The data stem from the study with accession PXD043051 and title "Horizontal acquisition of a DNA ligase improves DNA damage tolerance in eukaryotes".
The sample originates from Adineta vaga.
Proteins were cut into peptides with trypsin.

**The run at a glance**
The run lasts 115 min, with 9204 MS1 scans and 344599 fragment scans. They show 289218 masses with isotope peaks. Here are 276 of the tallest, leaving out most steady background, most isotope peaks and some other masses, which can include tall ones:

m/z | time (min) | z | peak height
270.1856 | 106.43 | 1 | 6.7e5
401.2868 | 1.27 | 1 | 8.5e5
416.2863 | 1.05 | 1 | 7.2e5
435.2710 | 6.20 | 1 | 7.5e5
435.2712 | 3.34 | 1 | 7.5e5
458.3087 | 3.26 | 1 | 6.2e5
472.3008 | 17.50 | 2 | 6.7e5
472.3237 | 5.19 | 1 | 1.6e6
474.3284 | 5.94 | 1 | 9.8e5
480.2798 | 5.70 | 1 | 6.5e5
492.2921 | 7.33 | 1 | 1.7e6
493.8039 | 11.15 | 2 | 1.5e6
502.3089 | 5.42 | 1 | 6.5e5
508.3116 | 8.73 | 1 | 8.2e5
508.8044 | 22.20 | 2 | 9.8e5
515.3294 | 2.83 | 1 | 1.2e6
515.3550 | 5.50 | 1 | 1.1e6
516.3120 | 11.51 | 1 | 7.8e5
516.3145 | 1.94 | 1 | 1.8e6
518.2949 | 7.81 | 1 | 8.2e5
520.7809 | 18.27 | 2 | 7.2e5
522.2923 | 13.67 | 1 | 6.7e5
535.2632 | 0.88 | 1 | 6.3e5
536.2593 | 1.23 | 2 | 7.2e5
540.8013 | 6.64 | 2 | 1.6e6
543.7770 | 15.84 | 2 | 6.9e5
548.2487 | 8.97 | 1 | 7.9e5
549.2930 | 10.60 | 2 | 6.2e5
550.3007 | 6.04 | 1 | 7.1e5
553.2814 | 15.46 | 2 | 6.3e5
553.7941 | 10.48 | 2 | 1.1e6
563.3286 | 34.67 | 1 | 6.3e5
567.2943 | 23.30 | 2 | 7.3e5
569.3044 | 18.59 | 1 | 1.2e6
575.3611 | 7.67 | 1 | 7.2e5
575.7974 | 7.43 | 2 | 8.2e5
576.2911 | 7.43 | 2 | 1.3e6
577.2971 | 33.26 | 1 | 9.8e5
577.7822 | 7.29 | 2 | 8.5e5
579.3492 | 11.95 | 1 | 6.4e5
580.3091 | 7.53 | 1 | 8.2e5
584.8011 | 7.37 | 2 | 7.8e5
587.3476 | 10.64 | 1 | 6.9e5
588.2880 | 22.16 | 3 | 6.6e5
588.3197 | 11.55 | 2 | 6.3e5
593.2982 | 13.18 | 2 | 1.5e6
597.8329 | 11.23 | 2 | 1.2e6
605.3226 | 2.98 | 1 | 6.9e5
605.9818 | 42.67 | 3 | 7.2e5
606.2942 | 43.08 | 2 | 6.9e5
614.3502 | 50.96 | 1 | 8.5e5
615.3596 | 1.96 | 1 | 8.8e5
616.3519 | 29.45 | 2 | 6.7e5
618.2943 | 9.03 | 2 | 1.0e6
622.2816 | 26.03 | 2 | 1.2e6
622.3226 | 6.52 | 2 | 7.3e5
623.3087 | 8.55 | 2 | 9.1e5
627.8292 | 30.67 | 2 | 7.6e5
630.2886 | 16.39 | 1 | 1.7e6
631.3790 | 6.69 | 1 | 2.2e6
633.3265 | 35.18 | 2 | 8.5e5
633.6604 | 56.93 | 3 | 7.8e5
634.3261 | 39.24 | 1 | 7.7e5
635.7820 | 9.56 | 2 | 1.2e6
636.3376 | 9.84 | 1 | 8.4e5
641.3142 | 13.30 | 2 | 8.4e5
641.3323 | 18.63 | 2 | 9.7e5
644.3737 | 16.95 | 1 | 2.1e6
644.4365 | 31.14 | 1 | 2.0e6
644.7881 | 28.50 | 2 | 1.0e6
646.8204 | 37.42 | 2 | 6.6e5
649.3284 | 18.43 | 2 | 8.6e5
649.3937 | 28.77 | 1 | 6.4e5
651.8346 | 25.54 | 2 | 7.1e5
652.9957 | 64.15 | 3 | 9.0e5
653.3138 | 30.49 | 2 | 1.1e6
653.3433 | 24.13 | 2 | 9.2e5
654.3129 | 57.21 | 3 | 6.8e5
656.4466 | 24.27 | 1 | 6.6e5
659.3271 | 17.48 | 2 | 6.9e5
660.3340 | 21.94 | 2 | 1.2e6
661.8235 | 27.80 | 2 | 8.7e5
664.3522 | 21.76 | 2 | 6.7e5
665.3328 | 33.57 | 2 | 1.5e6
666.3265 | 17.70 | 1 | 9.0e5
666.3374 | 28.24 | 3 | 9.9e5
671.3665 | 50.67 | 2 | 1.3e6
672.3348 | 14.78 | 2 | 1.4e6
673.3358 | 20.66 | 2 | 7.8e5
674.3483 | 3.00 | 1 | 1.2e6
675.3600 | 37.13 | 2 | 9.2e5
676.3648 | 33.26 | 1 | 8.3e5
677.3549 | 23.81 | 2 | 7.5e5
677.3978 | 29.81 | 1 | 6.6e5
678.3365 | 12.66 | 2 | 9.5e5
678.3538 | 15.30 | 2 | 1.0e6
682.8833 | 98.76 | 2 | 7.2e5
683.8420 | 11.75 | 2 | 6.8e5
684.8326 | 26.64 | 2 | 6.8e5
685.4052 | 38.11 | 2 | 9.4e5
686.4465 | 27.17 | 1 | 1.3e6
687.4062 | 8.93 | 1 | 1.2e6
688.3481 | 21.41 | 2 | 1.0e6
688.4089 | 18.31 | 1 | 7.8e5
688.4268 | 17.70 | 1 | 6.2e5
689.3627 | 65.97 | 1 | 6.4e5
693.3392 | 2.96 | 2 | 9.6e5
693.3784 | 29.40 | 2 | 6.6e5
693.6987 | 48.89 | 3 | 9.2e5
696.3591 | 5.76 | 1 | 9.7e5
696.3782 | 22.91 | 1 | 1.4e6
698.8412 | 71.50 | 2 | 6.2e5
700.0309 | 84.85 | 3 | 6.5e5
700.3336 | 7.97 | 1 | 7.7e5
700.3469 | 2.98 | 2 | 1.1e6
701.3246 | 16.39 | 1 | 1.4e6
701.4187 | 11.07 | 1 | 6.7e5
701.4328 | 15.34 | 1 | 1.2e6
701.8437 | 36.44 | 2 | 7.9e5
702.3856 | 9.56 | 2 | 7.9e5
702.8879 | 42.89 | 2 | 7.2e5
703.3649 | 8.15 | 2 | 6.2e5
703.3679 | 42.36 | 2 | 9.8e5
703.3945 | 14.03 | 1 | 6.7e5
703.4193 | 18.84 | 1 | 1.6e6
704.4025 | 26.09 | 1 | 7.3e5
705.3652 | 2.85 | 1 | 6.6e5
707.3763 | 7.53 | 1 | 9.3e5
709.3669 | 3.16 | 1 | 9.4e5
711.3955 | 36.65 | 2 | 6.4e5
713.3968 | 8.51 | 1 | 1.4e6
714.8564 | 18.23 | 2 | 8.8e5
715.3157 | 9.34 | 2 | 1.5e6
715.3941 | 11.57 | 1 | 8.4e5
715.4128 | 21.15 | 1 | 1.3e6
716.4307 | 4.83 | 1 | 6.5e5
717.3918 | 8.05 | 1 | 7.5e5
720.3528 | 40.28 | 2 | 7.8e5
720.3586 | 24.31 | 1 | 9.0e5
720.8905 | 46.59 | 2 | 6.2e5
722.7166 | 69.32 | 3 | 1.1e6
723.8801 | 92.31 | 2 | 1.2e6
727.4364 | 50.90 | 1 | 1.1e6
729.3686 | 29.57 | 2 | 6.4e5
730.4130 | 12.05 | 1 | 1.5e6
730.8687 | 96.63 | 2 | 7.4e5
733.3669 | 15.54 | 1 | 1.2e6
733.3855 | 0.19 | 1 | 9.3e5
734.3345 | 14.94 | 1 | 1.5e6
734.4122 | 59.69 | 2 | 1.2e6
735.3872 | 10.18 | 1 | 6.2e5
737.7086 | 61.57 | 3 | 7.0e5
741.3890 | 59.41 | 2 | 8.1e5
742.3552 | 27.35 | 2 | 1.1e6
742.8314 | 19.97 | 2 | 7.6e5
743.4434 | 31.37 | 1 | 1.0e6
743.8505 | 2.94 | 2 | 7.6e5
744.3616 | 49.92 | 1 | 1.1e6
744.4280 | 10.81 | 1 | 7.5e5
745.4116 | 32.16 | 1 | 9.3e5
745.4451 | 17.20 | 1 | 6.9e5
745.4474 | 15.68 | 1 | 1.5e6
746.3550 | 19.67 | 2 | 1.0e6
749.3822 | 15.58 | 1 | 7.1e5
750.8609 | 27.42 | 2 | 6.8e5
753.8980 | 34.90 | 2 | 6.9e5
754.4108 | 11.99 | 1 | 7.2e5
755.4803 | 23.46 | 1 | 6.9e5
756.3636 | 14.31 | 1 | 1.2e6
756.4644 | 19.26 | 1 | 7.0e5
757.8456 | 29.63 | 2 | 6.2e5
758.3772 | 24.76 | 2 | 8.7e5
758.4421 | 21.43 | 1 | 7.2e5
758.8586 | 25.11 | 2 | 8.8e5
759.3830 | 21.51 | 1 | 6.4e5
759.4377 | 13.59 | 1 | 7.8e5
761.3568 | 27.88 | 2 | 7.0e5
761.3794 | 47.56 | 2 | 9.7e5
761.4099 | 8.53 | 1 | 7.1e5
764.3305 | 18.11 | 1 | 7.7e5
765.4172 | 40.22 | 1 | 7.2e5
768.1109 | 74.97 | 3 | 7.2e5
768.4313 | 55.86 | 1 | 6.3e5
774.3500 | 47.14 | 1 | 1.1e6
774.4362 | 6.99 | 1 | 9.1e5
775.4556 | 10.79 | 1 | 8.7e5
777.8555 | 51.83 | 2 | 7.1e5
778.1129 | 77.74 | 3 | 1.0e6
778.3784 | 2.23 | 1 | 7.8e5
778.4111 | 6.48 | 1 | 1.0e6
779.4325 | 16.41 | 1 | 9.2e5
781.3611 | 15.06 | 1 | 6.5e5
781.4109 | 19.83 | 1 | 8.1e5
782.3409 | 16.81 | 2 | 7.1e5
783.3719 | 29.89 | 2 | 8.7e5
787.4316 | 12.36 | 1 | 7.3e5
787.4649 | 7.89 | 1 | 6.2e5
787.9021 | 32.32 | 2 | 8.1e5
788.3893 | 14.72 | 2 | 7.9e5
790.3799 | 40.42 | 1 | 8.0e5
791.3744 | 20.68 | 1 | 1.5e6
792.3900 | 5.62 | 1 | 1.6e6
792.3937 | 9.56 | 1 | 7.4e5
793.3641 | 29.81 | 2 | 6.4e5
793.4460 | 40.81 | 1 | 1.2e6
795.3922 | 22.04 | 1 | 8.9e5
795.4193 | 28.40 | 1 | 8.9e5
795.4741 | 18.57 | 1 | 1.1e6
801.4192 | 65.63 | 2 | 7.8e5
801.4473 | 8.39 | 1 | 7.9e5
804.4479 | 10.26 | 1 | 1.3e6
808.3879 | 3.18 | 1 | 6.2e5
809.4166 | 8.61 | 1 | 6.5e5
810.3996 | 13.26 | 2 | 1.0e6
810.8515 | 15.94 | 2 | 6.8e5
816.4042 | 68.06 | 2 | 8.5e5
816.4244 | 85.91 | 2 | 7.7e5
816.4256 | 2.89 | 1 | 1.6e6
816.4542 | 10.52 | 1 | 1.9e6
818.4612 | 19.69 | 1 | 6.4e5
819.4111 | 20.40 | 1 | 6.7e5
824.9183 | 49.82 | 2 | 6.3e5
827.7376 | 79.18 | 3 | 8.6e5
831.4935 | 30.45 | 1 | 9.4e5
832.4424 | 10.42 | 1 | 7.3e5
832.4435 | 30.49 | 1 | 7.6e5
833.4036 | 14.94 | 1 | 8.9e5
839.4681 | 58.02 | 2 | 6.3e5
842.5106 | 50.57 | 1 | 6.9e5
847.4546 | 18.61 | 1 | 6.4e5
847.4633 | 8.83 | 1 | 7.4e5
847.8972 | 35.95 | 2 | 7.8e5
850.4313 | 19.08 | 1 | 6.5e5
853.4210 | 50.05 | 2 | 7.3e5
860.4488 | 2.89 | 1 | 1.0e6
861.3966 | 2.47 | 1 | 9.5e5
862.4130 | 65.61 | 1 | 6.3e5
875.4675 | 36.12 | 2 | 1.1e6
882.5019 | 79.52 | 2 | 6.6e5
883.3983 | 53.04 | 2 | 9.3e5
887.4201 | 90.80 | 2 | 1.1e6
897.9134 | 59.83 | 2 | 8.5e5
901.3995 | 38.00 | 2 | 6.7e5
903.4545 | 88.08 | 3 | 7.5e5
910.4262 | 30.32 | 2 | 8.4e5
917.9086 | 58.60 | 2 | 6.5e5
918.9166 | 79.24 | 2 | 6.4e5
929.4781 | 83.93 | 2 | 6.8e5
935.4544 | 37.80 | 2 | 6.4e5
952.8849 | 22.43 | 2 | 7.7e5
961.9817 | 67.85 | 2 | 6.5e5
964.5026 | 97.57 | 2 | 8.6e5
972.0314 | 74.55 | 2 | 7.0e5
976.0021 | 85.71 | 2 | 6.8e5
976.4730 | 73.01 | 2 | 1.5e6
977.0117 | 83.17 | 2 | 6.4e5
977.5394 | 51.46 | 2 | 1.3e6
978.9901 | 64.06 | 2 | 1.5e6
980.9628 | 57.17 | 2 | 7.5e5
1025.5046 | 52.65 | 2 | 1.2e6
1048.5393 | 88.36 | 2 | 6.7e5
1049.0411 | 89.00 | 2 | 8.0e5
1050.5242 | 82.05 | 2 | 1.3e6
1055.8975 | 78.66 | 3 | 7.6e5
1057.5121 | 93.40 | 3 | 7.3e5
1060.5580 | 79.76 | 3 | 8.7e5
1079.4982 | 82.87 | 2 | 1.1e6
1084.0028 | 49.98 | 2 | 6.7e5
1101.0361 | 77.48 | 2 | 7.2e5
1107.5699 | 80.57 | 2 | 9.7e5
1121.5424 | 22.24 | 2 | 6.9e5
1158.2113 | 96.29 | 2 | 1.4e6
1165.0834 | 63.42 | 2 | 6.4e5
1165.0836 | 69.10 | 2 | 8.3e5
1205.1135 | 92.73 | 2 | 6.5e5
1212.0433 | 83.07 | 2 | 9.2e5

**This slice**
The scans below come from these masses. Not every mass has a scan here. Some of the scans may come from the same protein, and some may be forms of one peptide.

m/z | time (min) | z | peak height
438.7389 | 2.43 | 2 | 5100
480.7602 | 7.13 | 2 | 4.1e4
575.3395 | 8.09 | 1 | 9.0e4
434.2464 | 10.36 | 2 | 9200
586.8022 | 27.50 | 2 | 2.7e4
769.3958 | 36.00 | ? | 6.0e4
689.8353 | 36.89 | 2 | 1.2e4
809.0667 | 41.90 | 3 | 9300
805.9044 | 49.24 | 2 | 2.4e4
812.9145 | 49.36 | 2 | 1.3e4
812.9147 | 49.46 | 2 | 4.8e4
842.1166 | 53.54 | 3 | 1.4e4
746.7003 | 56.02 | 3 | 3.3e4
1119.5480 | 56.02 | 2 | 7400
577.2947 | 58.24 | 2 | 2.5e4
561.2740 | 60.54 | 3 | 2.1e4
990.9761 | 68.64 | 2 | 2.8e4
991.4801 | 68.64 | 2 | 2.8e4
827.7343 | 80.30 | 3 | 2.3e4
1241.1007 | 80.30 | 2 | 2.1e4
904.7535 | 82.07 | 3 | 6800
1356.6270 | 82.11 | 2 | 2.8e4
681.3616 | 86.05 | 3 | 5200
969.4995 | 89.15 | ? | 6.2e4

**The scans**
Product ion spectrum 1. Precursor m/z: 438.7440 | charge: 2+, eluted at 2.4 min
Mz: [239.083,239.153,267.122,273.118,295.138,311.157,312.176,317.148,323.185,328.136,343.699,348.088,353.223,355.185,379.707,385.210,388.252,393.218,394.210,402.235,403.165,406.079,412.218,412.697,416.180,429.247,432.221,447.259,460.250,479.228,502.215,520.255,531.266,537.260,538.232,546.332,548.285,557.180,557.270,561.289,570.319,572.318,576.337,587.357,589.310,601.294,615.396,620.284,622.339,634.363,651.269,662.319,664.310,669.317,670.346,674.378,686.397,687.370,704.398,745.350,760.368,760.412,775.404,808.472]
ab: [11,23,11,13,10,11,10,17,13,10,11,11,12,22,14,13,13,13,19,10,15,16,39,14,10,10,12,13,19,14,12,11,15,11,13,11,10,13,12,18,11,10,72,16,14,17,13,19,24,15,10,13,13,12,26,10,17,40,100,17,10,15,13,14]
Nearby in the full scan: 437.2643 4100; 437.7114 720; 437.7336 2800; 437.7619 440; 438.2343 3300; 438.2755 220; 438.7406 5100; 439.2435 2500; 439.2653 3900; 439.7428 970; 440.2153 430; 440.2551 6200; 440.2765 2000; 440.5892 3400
Peak annotations:
mz,ion
388.25,y3
576.34,y5
704.40,y6
687.37,y6-NH3
343.70,y6-H2O^2
379.71,y7-NH3^2
317.15,internal QST
Rank 1: TAQSTLQK
Posterior probability: 40%
From: a variant or close relative of ACB domain-containing protein (XAT740_LOCUS10227, A0A814CPM1, Adineta ricciae), if the peptide is right

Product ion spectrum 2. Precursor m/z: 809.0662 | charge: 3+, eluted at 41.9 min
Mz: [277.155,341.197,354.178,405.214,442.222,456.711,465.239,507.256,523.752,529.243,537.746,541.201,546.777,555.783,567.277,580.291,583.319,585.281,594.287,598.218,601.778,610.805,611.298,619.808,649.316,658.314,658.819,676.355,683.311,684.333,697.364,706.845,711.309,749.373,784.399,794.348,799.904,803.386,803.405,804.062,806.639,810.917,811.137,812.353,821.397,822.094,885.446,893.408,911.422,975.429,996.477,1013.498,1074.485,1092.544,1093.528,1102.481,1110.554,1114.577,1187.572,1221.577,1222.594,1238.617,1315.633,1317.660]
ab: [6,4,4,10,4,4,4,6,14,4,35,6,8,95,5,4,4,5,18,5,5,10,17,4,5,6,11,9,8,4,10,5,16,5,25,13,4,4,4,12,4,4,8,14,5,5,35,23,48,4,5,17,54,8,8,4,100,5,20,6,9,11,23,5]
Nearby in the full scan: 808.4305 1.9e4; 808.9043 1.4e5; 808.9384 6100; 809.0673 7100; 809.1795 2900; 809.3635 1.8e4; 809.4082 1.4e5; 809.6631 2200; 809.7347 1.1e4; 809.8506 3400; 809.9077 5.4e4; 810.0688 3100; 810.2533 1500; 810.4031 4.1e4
Peak annotations: no assignments
Rank 1: unassigned

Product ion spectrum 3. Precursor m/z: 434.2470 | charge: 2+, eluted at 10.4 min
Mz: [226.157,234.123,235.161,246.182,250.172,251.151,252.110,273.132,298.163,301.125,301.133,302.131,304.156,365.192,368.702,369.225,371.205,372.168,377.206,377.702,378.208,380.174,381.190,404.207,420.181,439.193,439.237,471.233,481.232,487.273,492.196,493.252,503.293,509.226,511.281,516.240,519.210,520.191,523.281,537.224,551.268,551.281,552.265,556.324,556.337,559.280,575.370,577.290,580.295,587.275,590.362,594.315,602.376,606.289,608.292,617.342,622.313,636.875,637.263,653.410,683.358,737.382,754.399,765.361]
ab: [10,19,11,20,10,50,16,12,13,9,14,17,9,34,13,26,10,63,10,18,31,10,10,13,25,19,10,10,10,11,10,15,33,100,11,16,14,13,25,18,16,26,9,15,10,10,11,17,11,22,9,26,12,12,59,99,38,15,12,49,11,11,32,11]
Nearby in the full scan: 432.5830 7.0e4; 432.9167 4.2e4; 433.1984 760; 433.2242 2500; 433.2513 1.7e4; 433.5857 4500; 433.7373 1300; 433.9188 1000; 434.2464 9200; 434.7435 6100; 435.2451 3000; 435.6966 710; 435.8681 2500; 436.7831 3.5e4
Peak annotations:
mz,ion
246.18,y2
503.29,y4
617.34,y5
754.40,y6
377.70,y6^2
251.15,b2
365.19,b3
551.27,b4
622.31,b5
737.38,y6-NH3
523.28,a4
594.32,a5
372.17,internal NWA
471.23,internal NWAV
509.23,internal HNWA
Rank 1: LHNWAVK
Posterior probability: 90%
From: ACB domain-containing protein (XAT740_LOCUS10227, A0A814CPM1, Adineta ricciae)

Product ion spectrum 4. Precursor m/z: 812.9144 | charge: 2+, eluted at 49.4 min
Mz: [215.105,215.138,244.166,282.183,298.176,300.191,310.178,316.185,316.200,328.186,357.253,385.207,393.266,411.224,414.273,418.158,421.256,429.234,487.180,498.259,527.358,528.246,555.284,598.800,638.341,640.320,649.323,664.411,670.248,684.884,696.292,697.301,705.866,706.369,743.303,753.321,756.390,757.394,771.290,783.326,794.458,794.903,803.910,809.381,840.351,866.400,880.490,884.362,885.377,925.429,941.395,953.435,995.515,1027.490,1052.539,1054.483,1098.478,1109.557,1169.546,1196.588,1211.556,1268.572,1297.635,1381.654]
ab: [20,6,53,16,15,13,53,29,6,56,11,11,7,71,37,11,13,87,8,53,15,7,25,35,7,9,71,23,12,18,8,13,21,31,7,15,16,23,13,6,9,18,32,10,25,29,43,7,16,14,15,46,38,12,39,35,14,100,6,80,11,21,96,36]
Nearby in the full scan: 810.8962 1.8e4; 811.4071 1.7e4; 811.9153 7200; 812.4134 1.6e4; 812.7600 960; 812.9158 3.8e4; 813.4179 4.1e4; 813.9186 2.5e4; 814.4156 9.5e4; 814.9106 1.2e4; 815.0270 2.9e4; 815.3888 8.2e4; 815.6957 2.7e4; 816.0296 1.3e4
Peak annotations:
mz,ion
244.17,y2
357.25,y3
414.27,y4
527.36,y5
664.41,y6
756.39,y15^2
1098.48,b11
1211.56,b12
1268.57,b13
1381.65,b14
803.91,parent-H2O^2
Rank 1: [Acetyl]-ASITSGGDTEHLGIPK
Posterior probability: 60%
From: a variant or close relative of ACB domain-containing protein (XAT740_LOCUS10227, A0A814CPM1, Adineta ricciae), if the peptide is right

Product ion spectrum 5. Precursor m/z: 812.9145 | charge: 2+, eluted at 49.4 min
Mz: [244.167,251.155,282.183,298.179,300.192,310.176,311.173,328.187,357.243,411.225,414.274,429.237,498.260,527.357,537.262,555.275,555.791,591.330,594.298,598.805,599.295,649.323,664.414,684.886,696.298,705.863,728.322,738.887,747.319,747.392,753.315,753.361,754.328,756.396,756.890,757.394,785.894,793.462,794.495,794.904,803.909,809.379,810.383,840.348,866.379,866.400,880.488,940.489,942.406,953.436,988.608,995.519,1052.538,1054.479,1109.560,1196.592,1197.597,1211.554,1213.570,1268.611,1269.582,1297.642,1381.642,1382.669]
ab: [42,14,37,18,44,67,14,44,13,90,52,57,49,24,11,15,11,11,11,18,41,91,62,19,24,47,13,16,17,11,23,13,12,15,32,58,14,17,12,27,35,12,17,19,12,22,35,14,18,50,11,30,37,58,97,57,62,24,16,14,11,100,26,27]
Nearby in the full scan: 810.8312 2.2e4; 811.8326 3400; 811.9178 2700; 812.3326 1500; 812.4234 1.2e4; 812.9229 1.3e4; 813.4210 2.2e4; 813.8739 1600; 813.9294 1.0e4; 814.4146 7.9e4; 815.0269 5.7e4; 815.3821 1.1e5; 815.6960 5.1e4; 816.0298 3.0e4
Peak annotations:
mz,ion
244.17,y2
357.24,y3
414.27,y4
527.36,y5
664.41,y6
793.46,y7
756.40,y15^2
1211.55,b12
1381.64,b14
747.39,y15-H2O^2
803.91,parent-H2O^2
Rank 1: [Acetyl]-ASITSGGDTEHLGIPK
Posterior probability: 80%
From: a variant or close relative of ACB domain-containing protein (XAT740_LOCUS10227, A0A814CPM1, Adineta ricciae), if the peptide is right

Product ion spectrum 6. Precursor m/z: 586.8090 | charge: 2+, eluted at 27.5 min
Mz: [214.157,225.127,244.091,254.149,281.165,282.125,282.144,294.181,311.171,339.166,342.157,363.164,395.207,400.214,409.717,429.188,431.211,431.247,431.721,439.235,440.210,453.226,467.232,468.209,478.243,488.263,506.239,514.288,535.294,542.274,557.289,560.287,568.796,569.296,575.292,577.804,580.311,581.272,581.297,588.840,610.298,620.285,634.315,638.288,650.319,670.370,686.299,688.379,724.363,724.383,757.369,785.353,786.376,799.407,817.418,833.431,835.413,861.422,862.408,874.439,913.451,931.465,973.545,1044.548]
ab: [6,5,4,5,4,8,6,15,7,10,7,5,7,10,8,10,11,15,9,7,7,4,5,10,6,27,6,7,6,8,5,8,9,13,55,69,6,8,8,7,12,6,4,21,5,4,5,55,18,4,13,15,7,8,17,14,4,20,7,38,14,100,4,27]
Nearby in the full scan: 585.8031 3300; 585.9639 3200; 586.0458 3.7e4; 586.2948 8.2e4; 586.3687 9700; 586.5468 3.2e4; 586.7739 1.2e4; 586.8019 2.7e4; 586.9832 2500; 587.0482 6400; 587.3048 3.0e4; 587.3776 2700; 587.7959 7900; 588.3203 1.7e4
Peak annotations:
mz,ion
294.18,y2
488.26,y4
575.29,y5
688.38,y6
817.42,y7
874.44,y8
931.47,y9
1044.55,y10
557.29,y5-H2O
670.37,y6-H2O
799.41,y7-H2O
400.21,y7-H2O^2
913.45,y9-H2O
225.13,b2-NH3
281.17,b3-H2O
282.14,b3-NH3
339.17,b4-NH3
467.23,b5-H2O
468.21,b5-NH3
580.31,b6-H2O
581.30,b6-NH3
724.36,b8-H2O
861.42,b9-H2O
862.41,b9-NH3
431.21,b9-H2O^2
214.16,a2
577.80,parent-H2O^2
244.09,internal GGE
342.16,internal GHF
395.21,internal LSGH
429.19,internal SGHF
Rank 1: QLGGELSGHFK
Posterior probability: 99%
From: Annexin (BJG266_LOCUS31534, A0A815A5A0, Adineta steineri)

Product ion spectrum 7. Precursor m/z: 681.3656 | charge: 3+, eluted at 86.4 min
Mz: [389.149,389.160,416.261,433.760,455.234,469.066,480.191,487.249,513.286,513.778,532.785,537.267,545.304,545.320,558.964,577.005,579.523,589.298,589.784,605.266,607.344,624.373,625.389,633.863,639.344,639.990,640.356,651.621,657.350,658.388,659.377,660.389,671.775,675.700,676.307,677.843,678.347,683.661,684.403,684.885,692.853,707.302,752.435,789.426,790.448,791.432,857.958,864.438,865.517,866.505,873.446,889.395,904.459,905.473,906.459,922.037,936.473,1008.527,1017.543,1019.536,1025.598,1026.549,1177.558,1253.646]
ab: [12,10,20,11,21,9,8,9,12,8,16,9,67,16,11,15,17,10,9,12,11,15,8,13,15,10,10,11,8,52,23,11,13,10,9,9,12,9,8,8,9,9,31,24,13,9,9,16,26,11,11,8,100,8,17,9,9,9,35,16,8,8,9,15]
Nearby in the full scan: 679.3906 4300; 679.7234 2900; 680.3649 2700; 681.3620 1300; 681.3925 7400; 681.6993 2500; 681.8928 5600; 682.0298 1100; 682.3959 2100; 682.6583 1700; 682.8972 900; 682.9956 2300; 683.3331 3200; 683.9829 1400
Peak annotations:
mz,ion
416.26,y3
545.30,y4
658.39,y5
789.43,y6
904.46,y7
1017.54,y8
1177.56,y9
589.30,y9^2
624.37,b6
752.44,b7
865.52,b8
513.29,b9^2
1253.65,b11
692.85,b12^2
607.34,b6-NH3
1008.53,b9-NH3
675.70,parent-NH3^3
389.15,internal C[Carbamidomethyl]LD
Rank 1: GKLPDIQIC[Carbamidomethyl]LDMIEQLR
Posterior probability: 99%
From: a variant or close relative of ACB domain-containing protein (XAT740_LOCUS10227, A0A814CPM1, Adineta ricciae)

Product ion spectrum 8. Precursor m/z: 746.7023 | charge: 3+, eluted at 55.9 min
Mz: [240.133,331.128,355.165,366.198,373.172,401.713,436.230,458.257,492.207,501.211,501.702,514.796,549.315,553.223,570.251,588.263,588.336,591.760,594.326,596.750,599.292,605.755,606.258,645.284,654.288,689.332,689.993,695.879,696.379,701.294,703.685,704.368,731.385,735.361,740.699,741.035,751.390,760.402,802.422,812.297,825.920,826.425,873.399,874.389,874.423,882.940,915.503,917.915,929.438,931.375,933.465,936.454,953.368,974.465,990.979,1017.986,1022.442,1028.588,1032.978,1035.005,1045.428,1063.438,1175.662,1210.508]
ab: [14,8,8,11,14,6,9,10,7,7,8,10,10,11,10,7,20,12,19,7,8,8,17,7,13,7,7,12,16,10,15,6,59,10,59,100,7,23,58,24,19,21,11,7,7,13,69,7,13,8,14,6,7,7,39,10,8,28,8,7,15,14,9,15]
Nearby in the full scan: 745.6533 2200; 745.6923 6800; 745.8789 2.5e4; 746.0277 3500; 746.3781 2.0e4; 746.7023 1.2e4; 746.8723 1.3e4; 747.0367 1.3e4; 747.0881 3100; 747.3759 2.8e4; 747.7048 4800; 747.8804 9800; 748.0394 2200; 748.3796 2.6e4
Peak annotations:
mz,ion
594.33,y5
731.39,y6
366.20,y6^2
802.42,y7
401.71,y7^2
915.50,y8
458.26,y8^2
1028.59,y9
514.80,y9^2
1175.66,y10
588.34,y10^2
695.88,y12^2
760.40,y13^2
825.92,y14^2
882.94,y15^2
933.47,y16^2
990.98,y17^2
703.69,y18^3
373.17,b3
588.26,b5
1063.44,b9
1210.51,b10
605.76,b10^2
936.45,b16^2
1017.99,b17^2
751.39,y13-H2O^2
874.42,y15-NH3^2
240.13,b2-H2O
355.17,b3-H2O
570.25,b5-H2O
701.29,b6-H2O
1045.43,b9-H2O
596.75,b10-H2O^2
740.70,parent-H2O^3
331.13,internal DTN
436.23,internal LAHN
492.21,internal ETNF
696.38,y12^2 iso1
741.04,parent-H2O^3 iso1
826.43,y14^2 iso1
Rank 1: EKDTNMETNFLLAHNLYGK
Posterior probability: 99%
From: a variant or close relative of ACB domain-containing protein (XAT740_LOCUS10227, A0A814CPM1, Adineta ricciae)

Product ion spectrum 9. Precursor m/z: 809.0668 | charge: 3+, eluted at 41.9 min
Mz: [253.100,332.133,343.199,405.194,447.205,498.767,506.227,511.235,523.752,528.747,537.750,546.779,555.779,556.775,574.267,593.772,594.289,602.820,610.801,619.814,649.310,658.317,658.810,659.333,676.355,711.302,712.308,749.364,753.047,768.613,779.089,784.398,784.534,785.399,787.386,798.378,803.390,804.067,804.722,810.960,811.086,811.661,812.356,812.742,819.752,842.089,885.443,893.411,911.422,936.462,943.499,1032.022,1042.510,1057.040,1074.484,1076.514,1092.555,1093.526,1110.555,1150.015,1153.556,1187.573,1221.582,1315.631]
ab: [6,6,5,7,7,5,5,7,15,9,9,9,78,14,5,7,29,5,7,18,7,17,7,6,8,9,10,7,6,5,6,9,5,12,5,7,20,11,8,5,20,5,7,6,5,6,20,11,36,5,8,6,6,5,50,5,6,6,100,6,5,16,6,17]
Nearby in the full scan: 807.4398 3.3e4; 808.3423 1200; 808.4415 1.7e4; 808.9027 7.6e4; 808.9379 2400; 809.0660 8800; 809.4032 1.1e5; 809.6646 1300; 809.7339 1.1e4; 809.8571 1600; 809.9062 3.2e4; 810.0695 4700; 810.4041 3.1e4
Peak annotations: no assignments
Rank 1: not identified

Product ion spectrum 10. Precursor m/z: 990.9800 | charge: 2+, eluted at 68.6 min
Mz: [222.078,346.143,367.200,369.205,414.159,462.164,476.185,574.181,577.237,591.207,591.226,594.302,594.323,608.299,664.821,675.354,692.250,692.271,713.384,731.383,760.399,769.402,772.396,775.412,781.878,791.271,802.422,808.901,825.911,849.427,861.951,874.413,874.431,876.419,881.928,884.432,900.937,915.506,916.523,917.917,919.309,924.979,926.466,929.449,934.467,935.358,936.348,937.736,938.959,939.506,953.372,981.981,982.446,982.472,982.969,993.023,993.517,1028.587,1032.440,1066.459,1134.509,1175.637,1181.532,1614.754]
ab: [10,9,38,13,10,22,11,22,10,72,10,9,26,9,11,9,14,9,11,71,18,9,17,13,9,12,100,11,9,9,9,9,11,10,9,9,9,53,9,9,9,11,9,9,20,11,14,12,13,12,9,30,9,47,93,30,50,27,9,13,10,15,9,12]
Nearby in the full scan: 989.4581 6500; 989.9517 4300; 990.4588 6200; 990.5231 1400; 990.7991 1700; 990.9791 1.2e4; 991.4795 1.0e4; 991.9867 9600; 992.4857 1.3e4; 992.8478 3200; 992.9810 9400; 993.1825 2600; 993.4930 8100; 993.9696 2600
Peak annotations: no assignments
Rank 1: unknown

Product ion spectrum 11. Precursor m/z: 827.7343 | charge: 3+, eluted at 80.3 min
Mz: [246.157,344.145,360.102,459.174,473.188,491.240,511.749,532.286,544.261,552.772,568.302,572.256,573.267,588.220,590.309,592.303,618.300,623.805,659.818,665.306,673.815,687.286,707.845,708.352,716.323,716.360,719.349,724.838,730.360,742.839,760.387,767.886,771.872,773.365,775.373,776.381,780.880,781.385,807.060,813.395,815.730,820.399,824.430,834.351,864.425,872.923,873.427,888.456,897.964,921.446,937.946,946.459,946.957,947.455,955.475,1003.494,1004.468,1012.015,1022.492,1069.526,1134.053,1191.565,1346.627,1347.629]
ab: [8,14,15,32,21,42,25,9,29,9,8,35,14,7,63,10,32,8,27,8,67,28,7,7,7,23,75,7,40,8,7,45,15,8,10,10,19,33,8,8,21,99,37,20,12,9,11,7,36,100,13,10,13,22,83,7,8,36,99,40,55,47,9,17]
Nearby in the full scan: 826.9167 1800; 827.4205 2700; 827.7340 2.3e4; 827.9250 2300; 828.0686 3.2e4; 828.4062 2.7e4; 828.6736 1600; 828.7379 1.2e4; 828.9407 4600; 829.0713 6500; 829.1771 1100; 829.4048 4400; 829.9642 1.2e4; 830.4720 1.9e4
Peak annotations:
mz,ion
246.16,y2
491.24,y4
590.31,y5
719.35,y6
820.40,y7
921.45,y8
1022.49,y9
511.75,y9^2
767.89,y13^2
824.43,y14^2
897.96,y15^2
955.48,y16^2
1012.02,y17^2
1069.53,y18^2
1134.05,y19^2
1191.57,y20^2
344.15,b3
459.17,b4
572.26,b5
687.29,b6
834.35,b7
1346.63,b11
673.82,b11^2
730.36,b12^2
780.88,b13^2
946.46,b16^2
623.81,y11-NH3^2
946.96,y16-NH3^2
1003.49,y17-NH3^2
665.31,b11-NH3^2
771.87,b13-H2O^2
872.92,b15-H2O^2
937.95,b16-NH3^2
544.26,a5
360.10,internal DED
473.19,internal DEDL
532.29,internal DFLR
781.39,b13^2 iso1
873.43,b15-H2O^2 iso1
947.46,y16-NH3^2 iso1
Rank 1: VDEDLDFLRDQITTTEVNMAR
Posterior probability: 99%
From: ACB domain-containing protein (XAT740_LOCUS10227, A0A814CPM1, Adineta ricciae)

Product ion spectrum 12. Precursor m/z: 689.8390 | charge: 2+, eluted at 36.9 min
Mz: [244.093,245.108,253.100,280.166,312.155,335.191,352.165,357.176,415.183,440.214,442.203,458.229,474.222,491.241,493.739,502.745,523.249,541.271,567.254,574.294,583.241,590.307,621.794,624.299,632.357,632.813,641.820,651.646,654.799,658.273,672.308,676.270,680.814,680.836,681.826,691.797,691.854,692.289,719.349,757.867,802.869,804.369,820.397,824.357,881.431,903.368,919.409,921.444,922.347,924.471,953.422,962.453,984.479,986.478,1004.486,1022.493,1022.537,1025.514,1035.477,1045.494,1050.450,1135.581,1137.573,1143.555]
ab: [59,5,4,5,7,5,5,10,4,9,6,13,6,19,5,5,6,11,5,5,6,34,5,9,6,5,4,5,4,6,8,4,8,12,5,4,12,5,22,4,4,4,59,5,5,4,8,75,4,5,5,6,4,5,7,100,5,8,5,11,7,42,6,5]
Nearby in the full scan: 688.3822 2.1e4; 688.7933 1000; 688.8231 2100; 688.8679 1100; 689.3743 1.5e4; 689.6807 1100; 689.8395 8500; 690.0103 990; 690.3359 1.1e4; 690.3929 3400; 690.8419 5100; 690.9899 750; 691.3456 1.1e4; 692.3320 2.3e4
Against scan 11, the neutral mass is about 1102.52 Da lighter. Recurring here: scan 11's y4, y5, y6, y7, y8 and y9.
Peak annotations:
mz,ion
491.24,y4
590.31,y5
719.35,y6
820.40,y7
921.44,y8
1022.49,y9
1135.58,y10
244.09,b2
357.18,b3
458.23,b4
1004.49,y9-H2O
502.75,y9-H2O^2
440.21,b4-H2O
680.84,parent-H2O^2
Rank 1: DQITTTEVNMAR
Posterior probability: 99%
From: ACB domain-containing protein (XAT740_LOCUS10227, A0A814CPM1, Adineta ricciae)

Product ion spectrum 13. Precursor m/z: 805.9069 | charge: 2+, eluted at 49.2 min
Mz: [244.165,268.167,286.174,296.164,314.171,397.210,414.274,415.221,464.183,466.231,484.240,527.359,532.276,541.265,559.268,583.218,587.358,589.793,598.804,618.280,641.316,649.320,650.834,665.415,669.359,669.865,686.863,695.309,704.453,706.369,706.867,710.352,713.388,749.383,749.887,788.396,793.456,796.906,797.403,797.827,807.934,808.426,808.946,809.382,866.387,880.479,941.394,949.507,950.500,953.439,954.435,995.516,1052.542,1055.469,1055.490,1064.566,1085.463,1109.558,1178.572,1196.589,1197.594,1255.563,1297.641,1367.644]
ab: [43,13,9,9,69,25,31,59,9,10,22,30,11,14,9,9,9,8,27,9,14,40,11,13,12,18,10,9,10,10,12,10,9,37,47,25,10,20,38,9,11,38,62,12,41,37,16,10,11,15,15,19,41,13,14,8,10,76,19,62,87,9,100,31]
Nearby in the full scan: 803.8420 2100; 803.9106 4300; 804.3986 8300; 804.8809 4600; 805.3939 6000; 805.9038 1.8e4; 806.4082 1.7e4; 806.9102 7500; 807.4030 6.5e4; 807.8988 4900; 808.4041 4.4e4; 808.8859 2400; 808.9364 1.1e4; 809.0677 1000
Peak annotations:
mz,ion
244.17,y2
414.27,y4
527.36,y5
793.46,y7
880.48,y8
995.52,y9
1052.54,y10
1109.56,y11
1196.59,y12
598.80,y12^2
1297.64,y13
649.32,y13^2
749.38,y15^2
314.17,b3
415.22,b4
559.27,b6
1367.64,b14
1178.57,y12-H2O
589.79,y12-H2O^2
296.16,b3-H2O
397.21,b4-H2O
484.24,b5-H2O
541.27,b6-H2O
286.17,a3
796.91,parent-H2O^2
797.40,parent-NH3^2
268.17,internal GIP
749.89,y15^2 iso1
1197.59,y12 iso1
Rank 1: [Acetyl]-ASITSGGDSEHLGIPK
Posterior probability: 99%
From: a variant or close relative of ACB domain-containing protein (XAT740_LOCUS10227, A0A814CPM1, Adineta ricciae)

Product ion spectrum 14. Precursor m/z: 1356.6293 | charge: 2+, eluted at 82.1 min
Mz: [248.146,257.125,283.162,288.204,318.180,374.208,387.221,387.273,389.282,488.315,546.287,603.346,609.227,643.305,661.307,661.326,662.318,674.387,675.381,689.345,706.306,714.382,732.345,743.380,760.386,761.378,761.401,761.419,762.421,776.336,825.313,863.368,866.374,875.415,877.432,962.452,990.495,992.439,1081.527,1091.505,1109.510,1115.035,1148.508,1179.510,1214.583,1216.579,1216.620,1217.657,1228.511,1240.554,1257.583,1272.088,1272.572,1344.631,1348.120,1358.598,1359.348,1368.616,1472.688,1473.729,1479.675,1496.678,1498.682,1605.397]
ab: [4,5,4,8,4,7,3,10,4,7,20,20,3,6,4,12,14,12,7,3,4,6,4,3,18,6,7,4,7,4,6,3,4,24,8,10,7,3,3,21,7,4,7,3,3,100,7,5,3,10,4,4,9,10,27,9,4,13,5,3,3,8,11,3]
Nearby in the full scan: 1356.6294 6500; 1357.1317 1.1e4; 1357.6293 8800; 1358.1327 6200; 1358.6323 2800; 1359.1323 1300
Peak annotations:
mz,ion
288.20,y2
387.27,y3
488.32,y4
603.35,y5
674.39,y6
761.42,y7
990.50,y9
1216.58,y11
1344.63,y12
1472.69,y13
1148.51,y20^2
318.18,b3
546.29,b5
661.33,b6
760.39,b7
875.42,b8
962.45,b9
1109.51,b10
1240.55,b11
1368.62,b12
1496.68,b13
643.31,b6-H2O
1091.51,b10-H2O
1479.68,b13-NH3
1081.53,a10
1348.12,parent-NH3^2
257.13,internal QQ
Rank 1: AVFVEDVDSFMQQPENDSADTVIR
Posterior probability: 99%
From: ACB domain-containing protein (XAT740_LOCUS10227, A0A814CPM1, Adineta ricciae)

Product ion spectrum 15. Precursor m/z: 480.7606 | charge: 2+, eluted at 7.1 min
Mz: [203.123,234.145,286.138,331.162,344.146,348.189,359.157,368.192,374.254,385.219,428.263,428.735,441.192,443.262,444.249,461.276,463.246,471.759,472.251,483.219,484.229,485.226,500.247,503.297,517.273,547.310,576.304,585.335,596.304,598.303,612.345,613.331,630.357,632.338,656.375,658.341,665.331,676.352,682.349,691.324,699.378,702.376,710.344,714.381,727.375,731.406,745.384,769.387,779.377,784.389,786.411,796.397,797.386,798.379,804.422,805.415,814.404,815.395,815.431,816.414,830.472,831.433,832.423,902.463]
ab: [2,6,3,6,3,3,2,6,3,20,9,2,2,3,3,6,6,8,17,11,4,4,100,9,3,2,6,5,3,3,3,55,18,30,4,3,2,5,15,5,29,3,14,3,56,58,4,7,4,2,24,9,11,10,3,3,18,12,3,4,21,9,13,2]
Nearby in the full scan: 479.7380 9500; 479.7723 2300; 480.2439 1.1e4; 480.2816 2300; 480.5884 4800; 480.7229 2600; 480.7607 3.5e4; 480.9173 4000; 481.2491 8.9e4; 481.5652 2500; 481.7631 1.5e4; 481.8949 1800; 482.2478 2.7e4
Peak annotations:
mz,ion
234.15,y2
348.19,y3
461.28,y4
576.30,y5
691.32,y6
804.42,y7
385.22,b3
500.25,b4
613.33,b5
727.38,b6
814.40,b7
331.16,y3-NH3
443.26,y4-H2O
444.25,y4-NH3
786.41,y7-H2O
368.19,b3-NH3
483.22,b4-NH3
596.30,b5-NH3
710.34,b6-NH3
796.40,b7-H2O
797.39,b7-NH3
585.34,a5
699.38,a6
471.76,parent-H2O^2
472.25,parent-NH3^2
344.15,internal LDD
Rank 1: RLDDLNSK
Posterior probability: 99%
From: ACB domain-containing protein (XAT740_LOCUS10227, A0A814CPM1, Adineta ricciae)
Probable second peptide in the scan: MVVEEAKR (2+, m/z 481.26): y3 374.25, y4 503.30, y5 632.34, y6 731.41, y7 830.47

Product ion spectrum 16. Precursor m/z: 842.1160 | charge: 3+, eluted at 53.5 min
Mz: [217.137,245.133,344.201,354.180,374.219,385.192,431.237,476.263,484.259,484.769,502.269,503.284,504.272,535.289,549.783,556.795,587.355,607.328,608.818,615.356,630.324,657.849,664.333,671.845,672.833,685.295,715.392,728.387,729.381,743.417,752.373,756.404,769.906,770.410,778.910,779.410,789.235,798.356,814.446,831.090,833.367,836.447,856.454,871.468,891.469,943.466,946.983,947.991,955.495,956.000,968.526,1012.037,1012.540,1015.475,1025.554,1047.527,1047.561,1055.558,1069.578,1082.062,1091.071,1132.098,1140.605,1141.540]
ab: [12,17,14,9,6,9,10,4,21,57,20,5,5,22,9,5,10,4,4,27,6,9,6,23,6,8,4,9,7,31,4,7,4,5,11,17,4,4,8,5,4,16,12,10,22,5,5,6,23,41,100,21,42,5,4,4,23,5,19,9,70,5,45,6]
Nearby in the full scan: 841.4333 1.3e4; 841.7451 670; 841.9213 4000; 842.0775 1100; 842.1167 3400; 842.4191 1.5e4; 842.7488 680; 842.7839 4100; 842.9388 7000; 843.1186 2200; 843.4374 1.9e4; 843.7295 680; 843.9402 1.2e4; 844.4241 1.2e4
Peak annotations:
mz,ion
374.22,y3
502.27,y4
615.36,y5
743.42,y6
871.47,y7
968.53,y8
484.77,y8^2
1055.56,y9
1140.61,y20^2
245.13,b2
778.91,b14^2
891.47,b16^2
955.50,b17^2
1012.04,b18^2
476.26,y8-NH3^2
1132.10,y20-NH3^2
769.91,b14-H2O^2
946.98,b17-NH3^2
217.14,a2
836.45,parent-NH3^3
354.18,internal PQQ
770.41,b14-H2O^2 iso1
779.41,b14^2 iso1
956.00,b17^2 iso1
1012.54,b18^2 iso1
Rank 1: MLISAIQANREELSPQQIQQAR
Posterior probability: 90%
From: Annexin (BJG266_LOCUS31534, A0A815A5A0, Adineta steineri)

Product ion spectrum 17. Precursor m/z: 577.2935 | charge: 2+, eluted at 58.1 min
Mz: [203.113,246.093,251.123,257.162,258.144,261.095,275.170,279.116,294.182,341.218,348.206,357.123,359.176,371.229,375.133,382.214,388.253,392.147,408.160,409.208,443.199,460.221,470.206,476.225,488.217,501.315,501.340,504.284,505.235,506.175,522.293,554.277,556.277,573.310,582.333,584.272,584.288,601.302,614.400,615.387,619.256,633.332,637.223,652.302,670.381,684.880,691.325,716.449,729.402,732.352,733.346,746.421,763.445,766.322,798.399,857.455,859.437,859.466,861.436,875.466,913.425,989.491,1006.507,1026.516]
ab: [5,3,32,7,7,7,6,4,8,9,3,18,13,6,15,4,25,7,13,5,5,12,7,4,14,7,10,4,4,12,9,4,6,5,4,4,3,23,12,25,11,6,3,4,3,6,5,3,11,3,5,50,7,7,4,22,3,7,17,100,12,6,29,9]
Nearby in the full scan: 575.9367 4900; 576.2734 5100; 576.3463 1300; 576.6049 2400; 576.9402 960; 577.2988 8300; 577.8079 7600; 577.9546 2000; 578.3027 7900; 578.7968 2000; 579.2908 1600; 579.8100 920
Peak annotations:
mz,ion
275.17,y2
388.25,y3
501.34,y4
615.39,y5
746.42,y6
875.47,y7
1006.51,y8
279.12,b2
408.16,b3
766.32,b6
257.16,y2-H2O
258.14,y2-NH3
371.23,y3-NH3
729.40,y6-NH3
857.46,y7-H2O
989.49,y8-NH3
251.12,a2
246.09,internal MN
341.22,internal NLL
357.12,internal EMN-H2O
359.18,internal MNL
375.13,internal EMN
488.22,internal EMNL
506.18,internal MEMN
Rank 1: FMEMNLLQK
Posterior probability: 99%
From: ACB domain-containing protein (XAT740_LOCUS10227, A0A814CPM1, Adineta ricciae)

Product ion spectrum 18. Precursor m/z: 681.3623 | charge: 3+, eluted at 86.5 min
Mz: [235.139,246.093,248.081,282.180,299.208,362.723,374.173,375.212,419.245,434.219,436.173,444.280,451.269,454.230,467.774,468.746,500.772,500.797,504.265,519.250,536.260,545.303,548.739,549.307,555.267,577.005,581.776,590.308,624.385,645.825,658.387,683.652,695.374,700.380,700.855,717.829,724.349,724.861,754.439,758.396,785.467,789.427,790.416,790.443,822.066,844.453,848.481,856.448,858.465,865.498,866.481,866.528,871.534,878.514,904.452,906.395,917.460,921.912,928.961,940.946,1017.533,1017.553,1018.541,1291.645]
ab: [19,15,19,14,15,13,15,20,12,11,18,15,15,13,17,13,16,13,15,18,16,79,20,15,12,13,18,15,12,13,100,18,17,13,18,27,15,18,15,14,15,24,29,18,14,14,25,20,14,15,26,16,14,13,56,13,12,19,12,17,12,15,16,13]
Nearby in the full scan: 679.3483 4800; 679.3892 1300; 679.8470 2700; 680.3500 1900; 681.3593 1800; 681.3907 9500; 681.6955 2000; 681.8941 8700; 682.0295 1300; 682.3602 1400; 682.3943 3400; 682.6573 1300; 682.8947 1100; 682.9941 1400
Same precursor as scan 7 and at about the same time. Shared peaks include scan 7's b8, y4, y5, y6, y7 and y8.
Peak annotations:
mz,ion
545.30,y4
658.39,y5
789.43,y6
904.45,y7
1017.53,y8
645.83,y10^2
299.21,b3
865.50,b8
700.86,y11-H2O^2
282.18,b3-NH3
848.48,b8-NH3
504.27,b9-H2O^2
374.17,internal MIE
454.23,internal PDIQ
Rank 1: GKLPDIQIC[Carbamidomethyl]LDMIEQLR
Posterior probability: 99%
From: a variant or close relative of ACB domain-containing protein (XAT740_LOCUS10227, A0A814CPM1, Adineta ricciae)

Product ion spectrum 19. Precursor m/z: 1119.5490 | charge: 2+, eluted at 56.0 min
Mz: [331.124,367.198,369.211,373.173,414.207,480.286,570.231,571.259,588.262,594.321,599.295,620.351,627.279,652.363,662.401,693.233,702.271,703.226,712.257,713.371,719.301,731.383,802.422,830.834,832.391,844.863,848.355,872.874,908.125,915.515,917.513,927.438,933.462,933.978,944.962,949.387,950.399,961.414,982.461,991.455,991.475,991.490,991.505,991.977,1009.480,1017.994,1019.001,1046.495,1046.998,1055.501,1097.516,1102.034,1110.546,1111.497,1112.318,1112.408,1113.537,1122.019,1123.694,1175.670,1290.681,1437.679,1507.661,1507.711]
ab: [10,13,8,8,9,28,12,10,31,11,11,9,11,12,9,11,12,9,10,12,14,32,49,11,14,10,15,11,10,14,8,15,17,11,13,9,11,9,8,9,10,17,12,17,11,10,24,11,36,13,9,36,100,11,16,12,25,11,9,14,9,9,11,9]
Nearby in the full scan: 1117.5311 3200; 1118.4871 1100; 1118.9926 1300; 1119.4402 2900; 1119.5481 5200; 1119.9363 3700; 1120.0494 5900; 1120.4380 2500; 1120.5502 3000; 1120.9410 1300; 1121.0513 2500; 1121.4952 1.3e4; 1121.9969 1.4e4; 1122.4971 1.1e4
The same neutral mass as scan 8, at another charge and at about the same time. Recurring here: that scan's b5, b17^2, y5, y6, y7, y8, y10 and y16^2.
Peak annotations:
mz,ion
367.20,y3
480.29,y4
594.32,y5
731.38,y6
802.42,y7
915.52,y8
1175.67,y10
933.46,y16^2
373.17,b3
588.26,b5
719.30,b6
848.36,b7
949.39,b8
1507.71,b13
1017.99,b17^2
1046.50,b18^2
982.46,y17-NH3^2
702.27,b6-NH3
927.44,b16-H2O^2
1009.48,b17-NH3^2
1110.55,parent-H2O^2
331.12,internal DTN
Rank 1: EKDTNMETNFLLAHNLYGK
Posterior probability: 98%
From: a variant or close relative of ACB domain-containing protein (XAT740_LOCUS10227, A0A814CPM1, Adineta ricciae)

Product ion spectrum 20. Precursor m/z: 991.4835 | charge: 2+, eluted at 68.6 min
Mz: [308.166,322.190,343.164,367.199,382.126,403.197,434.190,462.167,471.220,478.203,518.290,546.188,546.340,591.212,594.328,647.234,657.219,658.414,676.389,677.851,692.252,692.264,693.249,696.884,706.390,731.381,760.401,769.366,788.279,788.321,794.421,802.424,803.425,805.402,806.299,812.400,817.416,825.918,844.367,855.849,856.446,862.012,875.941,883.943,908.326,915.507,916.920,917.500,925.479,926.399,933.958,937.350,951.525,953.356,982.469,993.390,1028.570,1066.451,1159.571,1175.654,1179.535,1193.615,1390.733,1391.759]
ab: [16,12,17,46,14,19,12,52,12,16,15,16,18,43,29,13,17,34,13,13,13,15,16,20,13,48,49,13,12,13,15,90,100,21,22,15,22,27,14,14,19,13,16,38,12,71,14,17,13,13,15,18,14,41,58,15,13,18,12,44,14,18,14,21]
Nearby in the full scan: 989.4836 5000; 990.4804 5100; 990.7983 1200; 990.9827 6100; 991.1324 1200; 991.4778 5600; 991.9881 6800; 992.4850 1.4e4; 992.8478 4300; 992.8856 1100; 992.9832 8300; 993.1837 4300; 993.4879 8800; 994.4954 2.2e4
Peak annotations:
mz,ion
367.20,y3
594.33,y5
731.38,y6
802.42,y7
915.51,y8
1028.57,y9
1175.65,y10
1390.73,y12
760.40,y13^2
825.92,y14^2
462.17,b4
591.21,b5
692.25,b6
806.30,b7
953.36,b8
1066.45,b9
1179.54,b10
817.42,y14-NH3^2
788.28,b7-H2O
982.47,parent-NH3^2
322.19,internal LAH
693.25,b6 iso1
803.43,y7 iso1
Rank 1: DTNMETNFLLAHNLYGK via the M+1 peak
Posterior probability: 99%
From: a variant or close relative of ACB domain-containing protein (XAT740_LOCUS10227, A0A814CPM1, Adineta ricciae)

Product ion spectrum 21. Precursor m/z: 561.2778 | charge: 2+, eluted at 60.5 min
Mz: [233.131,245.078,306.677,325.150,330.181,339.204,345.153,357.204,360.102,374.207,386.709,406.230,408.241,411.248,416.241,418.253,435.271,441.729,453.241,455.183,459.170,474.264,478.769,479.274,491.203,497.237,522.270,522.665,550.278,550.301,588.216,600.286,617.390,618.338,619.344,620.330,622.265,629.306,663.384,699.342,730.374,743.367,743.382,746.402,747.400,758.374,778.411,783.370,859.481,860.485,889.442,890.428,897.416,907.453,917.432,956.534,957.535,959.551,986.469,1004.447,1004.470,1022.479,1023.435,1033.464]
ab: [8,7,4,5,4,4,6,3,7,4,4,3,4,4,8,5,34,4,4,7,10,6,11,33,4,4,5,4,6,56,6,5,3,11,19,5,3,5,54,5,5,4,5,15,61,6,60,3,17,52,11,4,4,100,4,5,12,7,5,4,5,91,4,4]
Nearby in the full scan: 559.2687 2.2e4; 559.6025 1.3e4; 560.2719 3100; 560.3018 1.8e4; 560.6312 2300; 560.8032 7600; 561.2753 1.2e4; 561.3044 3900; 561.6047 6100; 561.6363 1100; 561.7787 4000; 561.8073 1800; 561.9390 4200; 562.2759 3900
Peak annotations:
mz,ion
435.27,y3
550.30,y4
663.38,y5
778.41,y6
907.45,y7
1022.48,y8
459.17,b4
889.44,y7-H2O
890.43,y7-NH3
1004.47,y8-H2O
245.08,internal DE
360.10,internal DED
Rank 1: VDEDLDFLR
Posterior probability: 99%
From: ACB domain-containing protein (XAT740_LOCUS10227, A0A814CPM1, Adineta ricciae)

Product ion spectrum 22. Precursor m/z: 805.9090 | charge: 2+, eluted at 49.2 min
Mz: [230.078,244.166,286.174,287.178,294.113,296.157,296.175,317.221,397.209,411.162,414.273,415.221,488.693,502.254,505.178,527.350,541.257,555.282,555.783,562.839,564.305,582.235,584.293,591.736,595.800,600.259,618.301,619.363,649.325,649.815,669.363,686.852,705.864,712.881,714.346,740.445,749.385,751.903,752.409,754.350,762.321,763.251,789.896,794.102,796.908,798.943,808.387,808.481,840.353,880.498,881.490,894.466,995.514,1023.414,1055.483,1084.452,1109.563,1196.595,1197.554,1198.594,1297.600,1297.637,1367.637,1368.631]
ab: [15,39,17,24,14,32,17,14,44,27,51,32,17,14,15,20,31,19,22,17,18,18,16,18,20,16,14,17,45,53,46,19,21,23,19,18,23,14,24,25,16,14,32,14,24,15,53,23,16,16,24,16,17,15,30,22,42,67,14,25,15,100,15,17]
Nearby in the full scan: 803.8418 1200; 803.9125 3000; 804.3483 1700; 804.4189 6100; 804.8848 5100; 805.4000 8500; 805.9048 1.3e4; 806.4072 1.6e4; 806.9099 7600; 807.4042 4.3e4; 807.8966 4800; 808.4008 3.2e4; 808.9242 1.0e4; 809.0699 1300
The same precursor as scan 13 and at about the same time. Recurring here: scan 13's y5, y8, y9, y11, y12, y13, y13^2 and y15^2.
Peak annotations:
mz,ion
244.17,y2
414.27,y4
527.35,y5
880.50,y8
995.51,y9
1109.56,y11
555.28,y11^2
1196.60,y12
1297.64,y13
649.33,y13^2
705.86,y14^2
749.39,y15^2
415.22,b4
502.25,b5
1084.45,b11
1197.55,b12
1367.64,b14
296.16,b3-H2O
397.21,b4-H2O
541.26,b6-H2O
286.17,a3
796.91,parent-H2O^2
230.08,internal GGD
555.78,y11^2 iso1
1368.63,b14 iso1
Rank 1: [Acetyl]-ASITSGGDSEHLGIPK
Posterior probability: 99%
From: a variant or close relative of ACB domain-containing protein (XAT740_LOCUS10227, A0A814CPM1, Adineta ricciae)

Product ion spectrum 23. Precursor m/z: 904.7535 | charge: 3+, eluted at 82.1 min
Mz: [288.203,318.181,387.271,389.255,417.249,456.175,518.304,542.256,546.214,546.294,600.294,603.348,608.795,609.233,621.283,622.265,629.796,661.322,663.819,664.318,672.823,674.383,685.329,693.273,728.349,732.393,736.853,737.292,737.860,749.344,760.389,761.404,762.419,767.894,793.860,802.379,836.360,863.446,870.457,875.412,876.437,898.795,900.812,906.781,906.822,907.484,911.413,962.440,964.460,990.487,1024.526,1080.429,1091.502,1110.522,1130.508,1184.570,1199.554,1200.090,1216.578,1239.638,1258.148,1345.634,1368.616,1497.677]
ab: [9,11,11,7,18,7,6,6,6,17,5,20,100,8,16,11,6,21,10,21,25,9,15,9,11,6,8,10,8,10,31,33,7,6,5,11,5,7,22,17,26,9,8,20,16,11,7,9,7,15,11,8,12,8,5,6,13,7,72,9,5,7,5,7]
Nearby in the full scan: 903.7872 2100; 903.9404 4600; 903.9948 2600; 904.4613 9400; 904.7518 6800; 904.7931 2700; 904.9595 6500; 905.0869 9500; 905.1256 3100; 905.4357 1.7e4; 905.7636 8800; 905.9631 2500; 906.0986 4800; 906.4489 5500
The same neutral mass as scan 14, at another charge and at about the same time. Shared peaks include that scan's b9, b12, y2, y3, y5, y6, y9 and y11.
Peak annotations:
mz,ion
288.20,y2
387.27,y3
603.35,y5
674.38,y6
876.44,y8
990.49,y9
1216.58,y11
608.80,y11^2
672.82,y12^2
736.85,y13^2
802.38,y14^2
318.18,b3
417.25,b4
546.29,b5
661.32,b6
760.39,b7
875.41,b8
962.44,b9
1368.62,b12
1199.55,y11-NH3
663.82,y12-H2O^2
664.32,y12-NH3^2
728.35,y13-NH3^2
793.86,y14-NH3^2
1091.50,b10-H2O
389.26,a4
732.39,a7
456.18,internal PEND
Rank 1: AVFVEDVDSFMQQPENDSADTVIR
Posterior probability: 99%
From: ACB domain-containing protein (XAT740_LOCUS10227, A0A814CPM1, Adineta ricciae)

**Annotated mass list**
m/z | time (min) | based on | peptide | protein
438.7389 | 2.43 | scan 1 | TAQSTLQK (only a guess) | a variant or close relative of ACB domain-containing protein (A0A814CPM1), if the peptide is right
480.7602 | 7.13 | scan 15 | RLDDLNSK | ACB domain-containing protein (A0A814CPM1)
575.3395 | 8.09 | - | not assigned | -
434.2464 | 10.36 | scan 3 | LHNWAVK | ACB domain-containing protein (A0A814CPM1)
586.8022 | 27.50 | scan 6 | QLGGELSGHFK | Annexin (A0A815A5A0)
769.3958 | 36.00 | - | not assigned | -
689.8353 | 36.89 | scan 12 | DQITTTEVNMAR | ACB domain-containing protein (A0A814CPM1)
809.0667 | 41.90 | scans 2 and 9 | not assigned | -
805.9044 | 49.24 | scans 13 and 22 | [Acetyl]-ASITSGGDSEHLGIPK | a variant or close relative of ACB domain-containing protein (A0A814CPM1)
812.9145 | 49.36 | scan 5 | [Acetyl]-ASITSGGDTEHLGIPK (uncertain) | a variant or close relative of ACB domain-containing protein (A0A814CPM1), if the peptide is right
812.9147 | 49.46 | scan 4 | [Acetyl]-ASITSGGDTEHLGIPK (uncertain) | a variant or close relative of ACB domain-containing protein (A0A814CPM1), if the peptide is right
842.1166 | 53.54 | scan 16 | MLISAIQANREELSPQQIQQAR | Annexin (A0A815A5A0)
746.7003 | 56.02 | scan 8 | EKDTNMETNFLLAHNLYGK | a variant or close relative of ACB domain-containing protein (A0A814CPM1)
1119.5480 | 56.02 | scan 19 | EKDTNMETNFLLAHNLYGK | a variant or close relative of ACB domain-containing protein (A0A814CPM1)
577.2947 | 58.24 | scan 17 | FMEMNLLQK | ACB domain-containing protein (A0A814CPM1)
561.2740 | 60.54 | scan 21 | VDEDLDFLR | ACB domain-containing protein (A0A814CPM1)
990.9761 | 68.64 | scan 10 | not assigned | -
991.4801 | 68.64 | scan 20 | DTNMETNFLLAHNLYGK via the M+1 peak | a variant or close relative of ACB domain-containing protein (A0A814CPM1)
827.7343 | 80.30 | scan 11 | VDEDLDFLRDQITTTEVNMAR | ACB domain-containing protein (A0A814CPM1)
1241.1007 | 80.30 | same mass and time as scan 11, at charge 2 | VDEDLDFLRDQITTTEVNMAR | ACB domain-containing protein (A0A814CPM1)
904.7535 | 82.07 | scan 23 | AVFVEDVDSFMQQPENDSADTVIR | ACB domain-containing protein (A0A814CPM1)
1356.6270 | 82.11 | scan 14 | AVFVEDVDSFMQQPENDSADTVIR | ACB domain-containing protein (A0A814CPM1)
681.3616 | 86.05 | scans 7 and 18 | GKLPDIQIC[Carbamidomethyl]LDMIEQLR | a variant or close relative of ACB domain-containing protein (A0A814CPM1)
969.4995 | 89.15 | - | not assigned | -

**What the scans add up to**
- Scans 3, 7, 8, 11, 12, 13, 14, 15, 17, 18, 19, 20, 21, 22 and 23: 11 peptides of ACB domain-containing protein (XAT740_LOCUS10227, A0A814CPM1, Adineta ricciae) or of its close relatives. Scans 1, 4 and 5 may belong here too.
- Scans 6 and 16: 2 peptides of Annexin (BJG266_LOCUS31534, A0A815A5A0, Adineta steineri). These scans cover residues 249-259 and 332-353 of its 511 residues.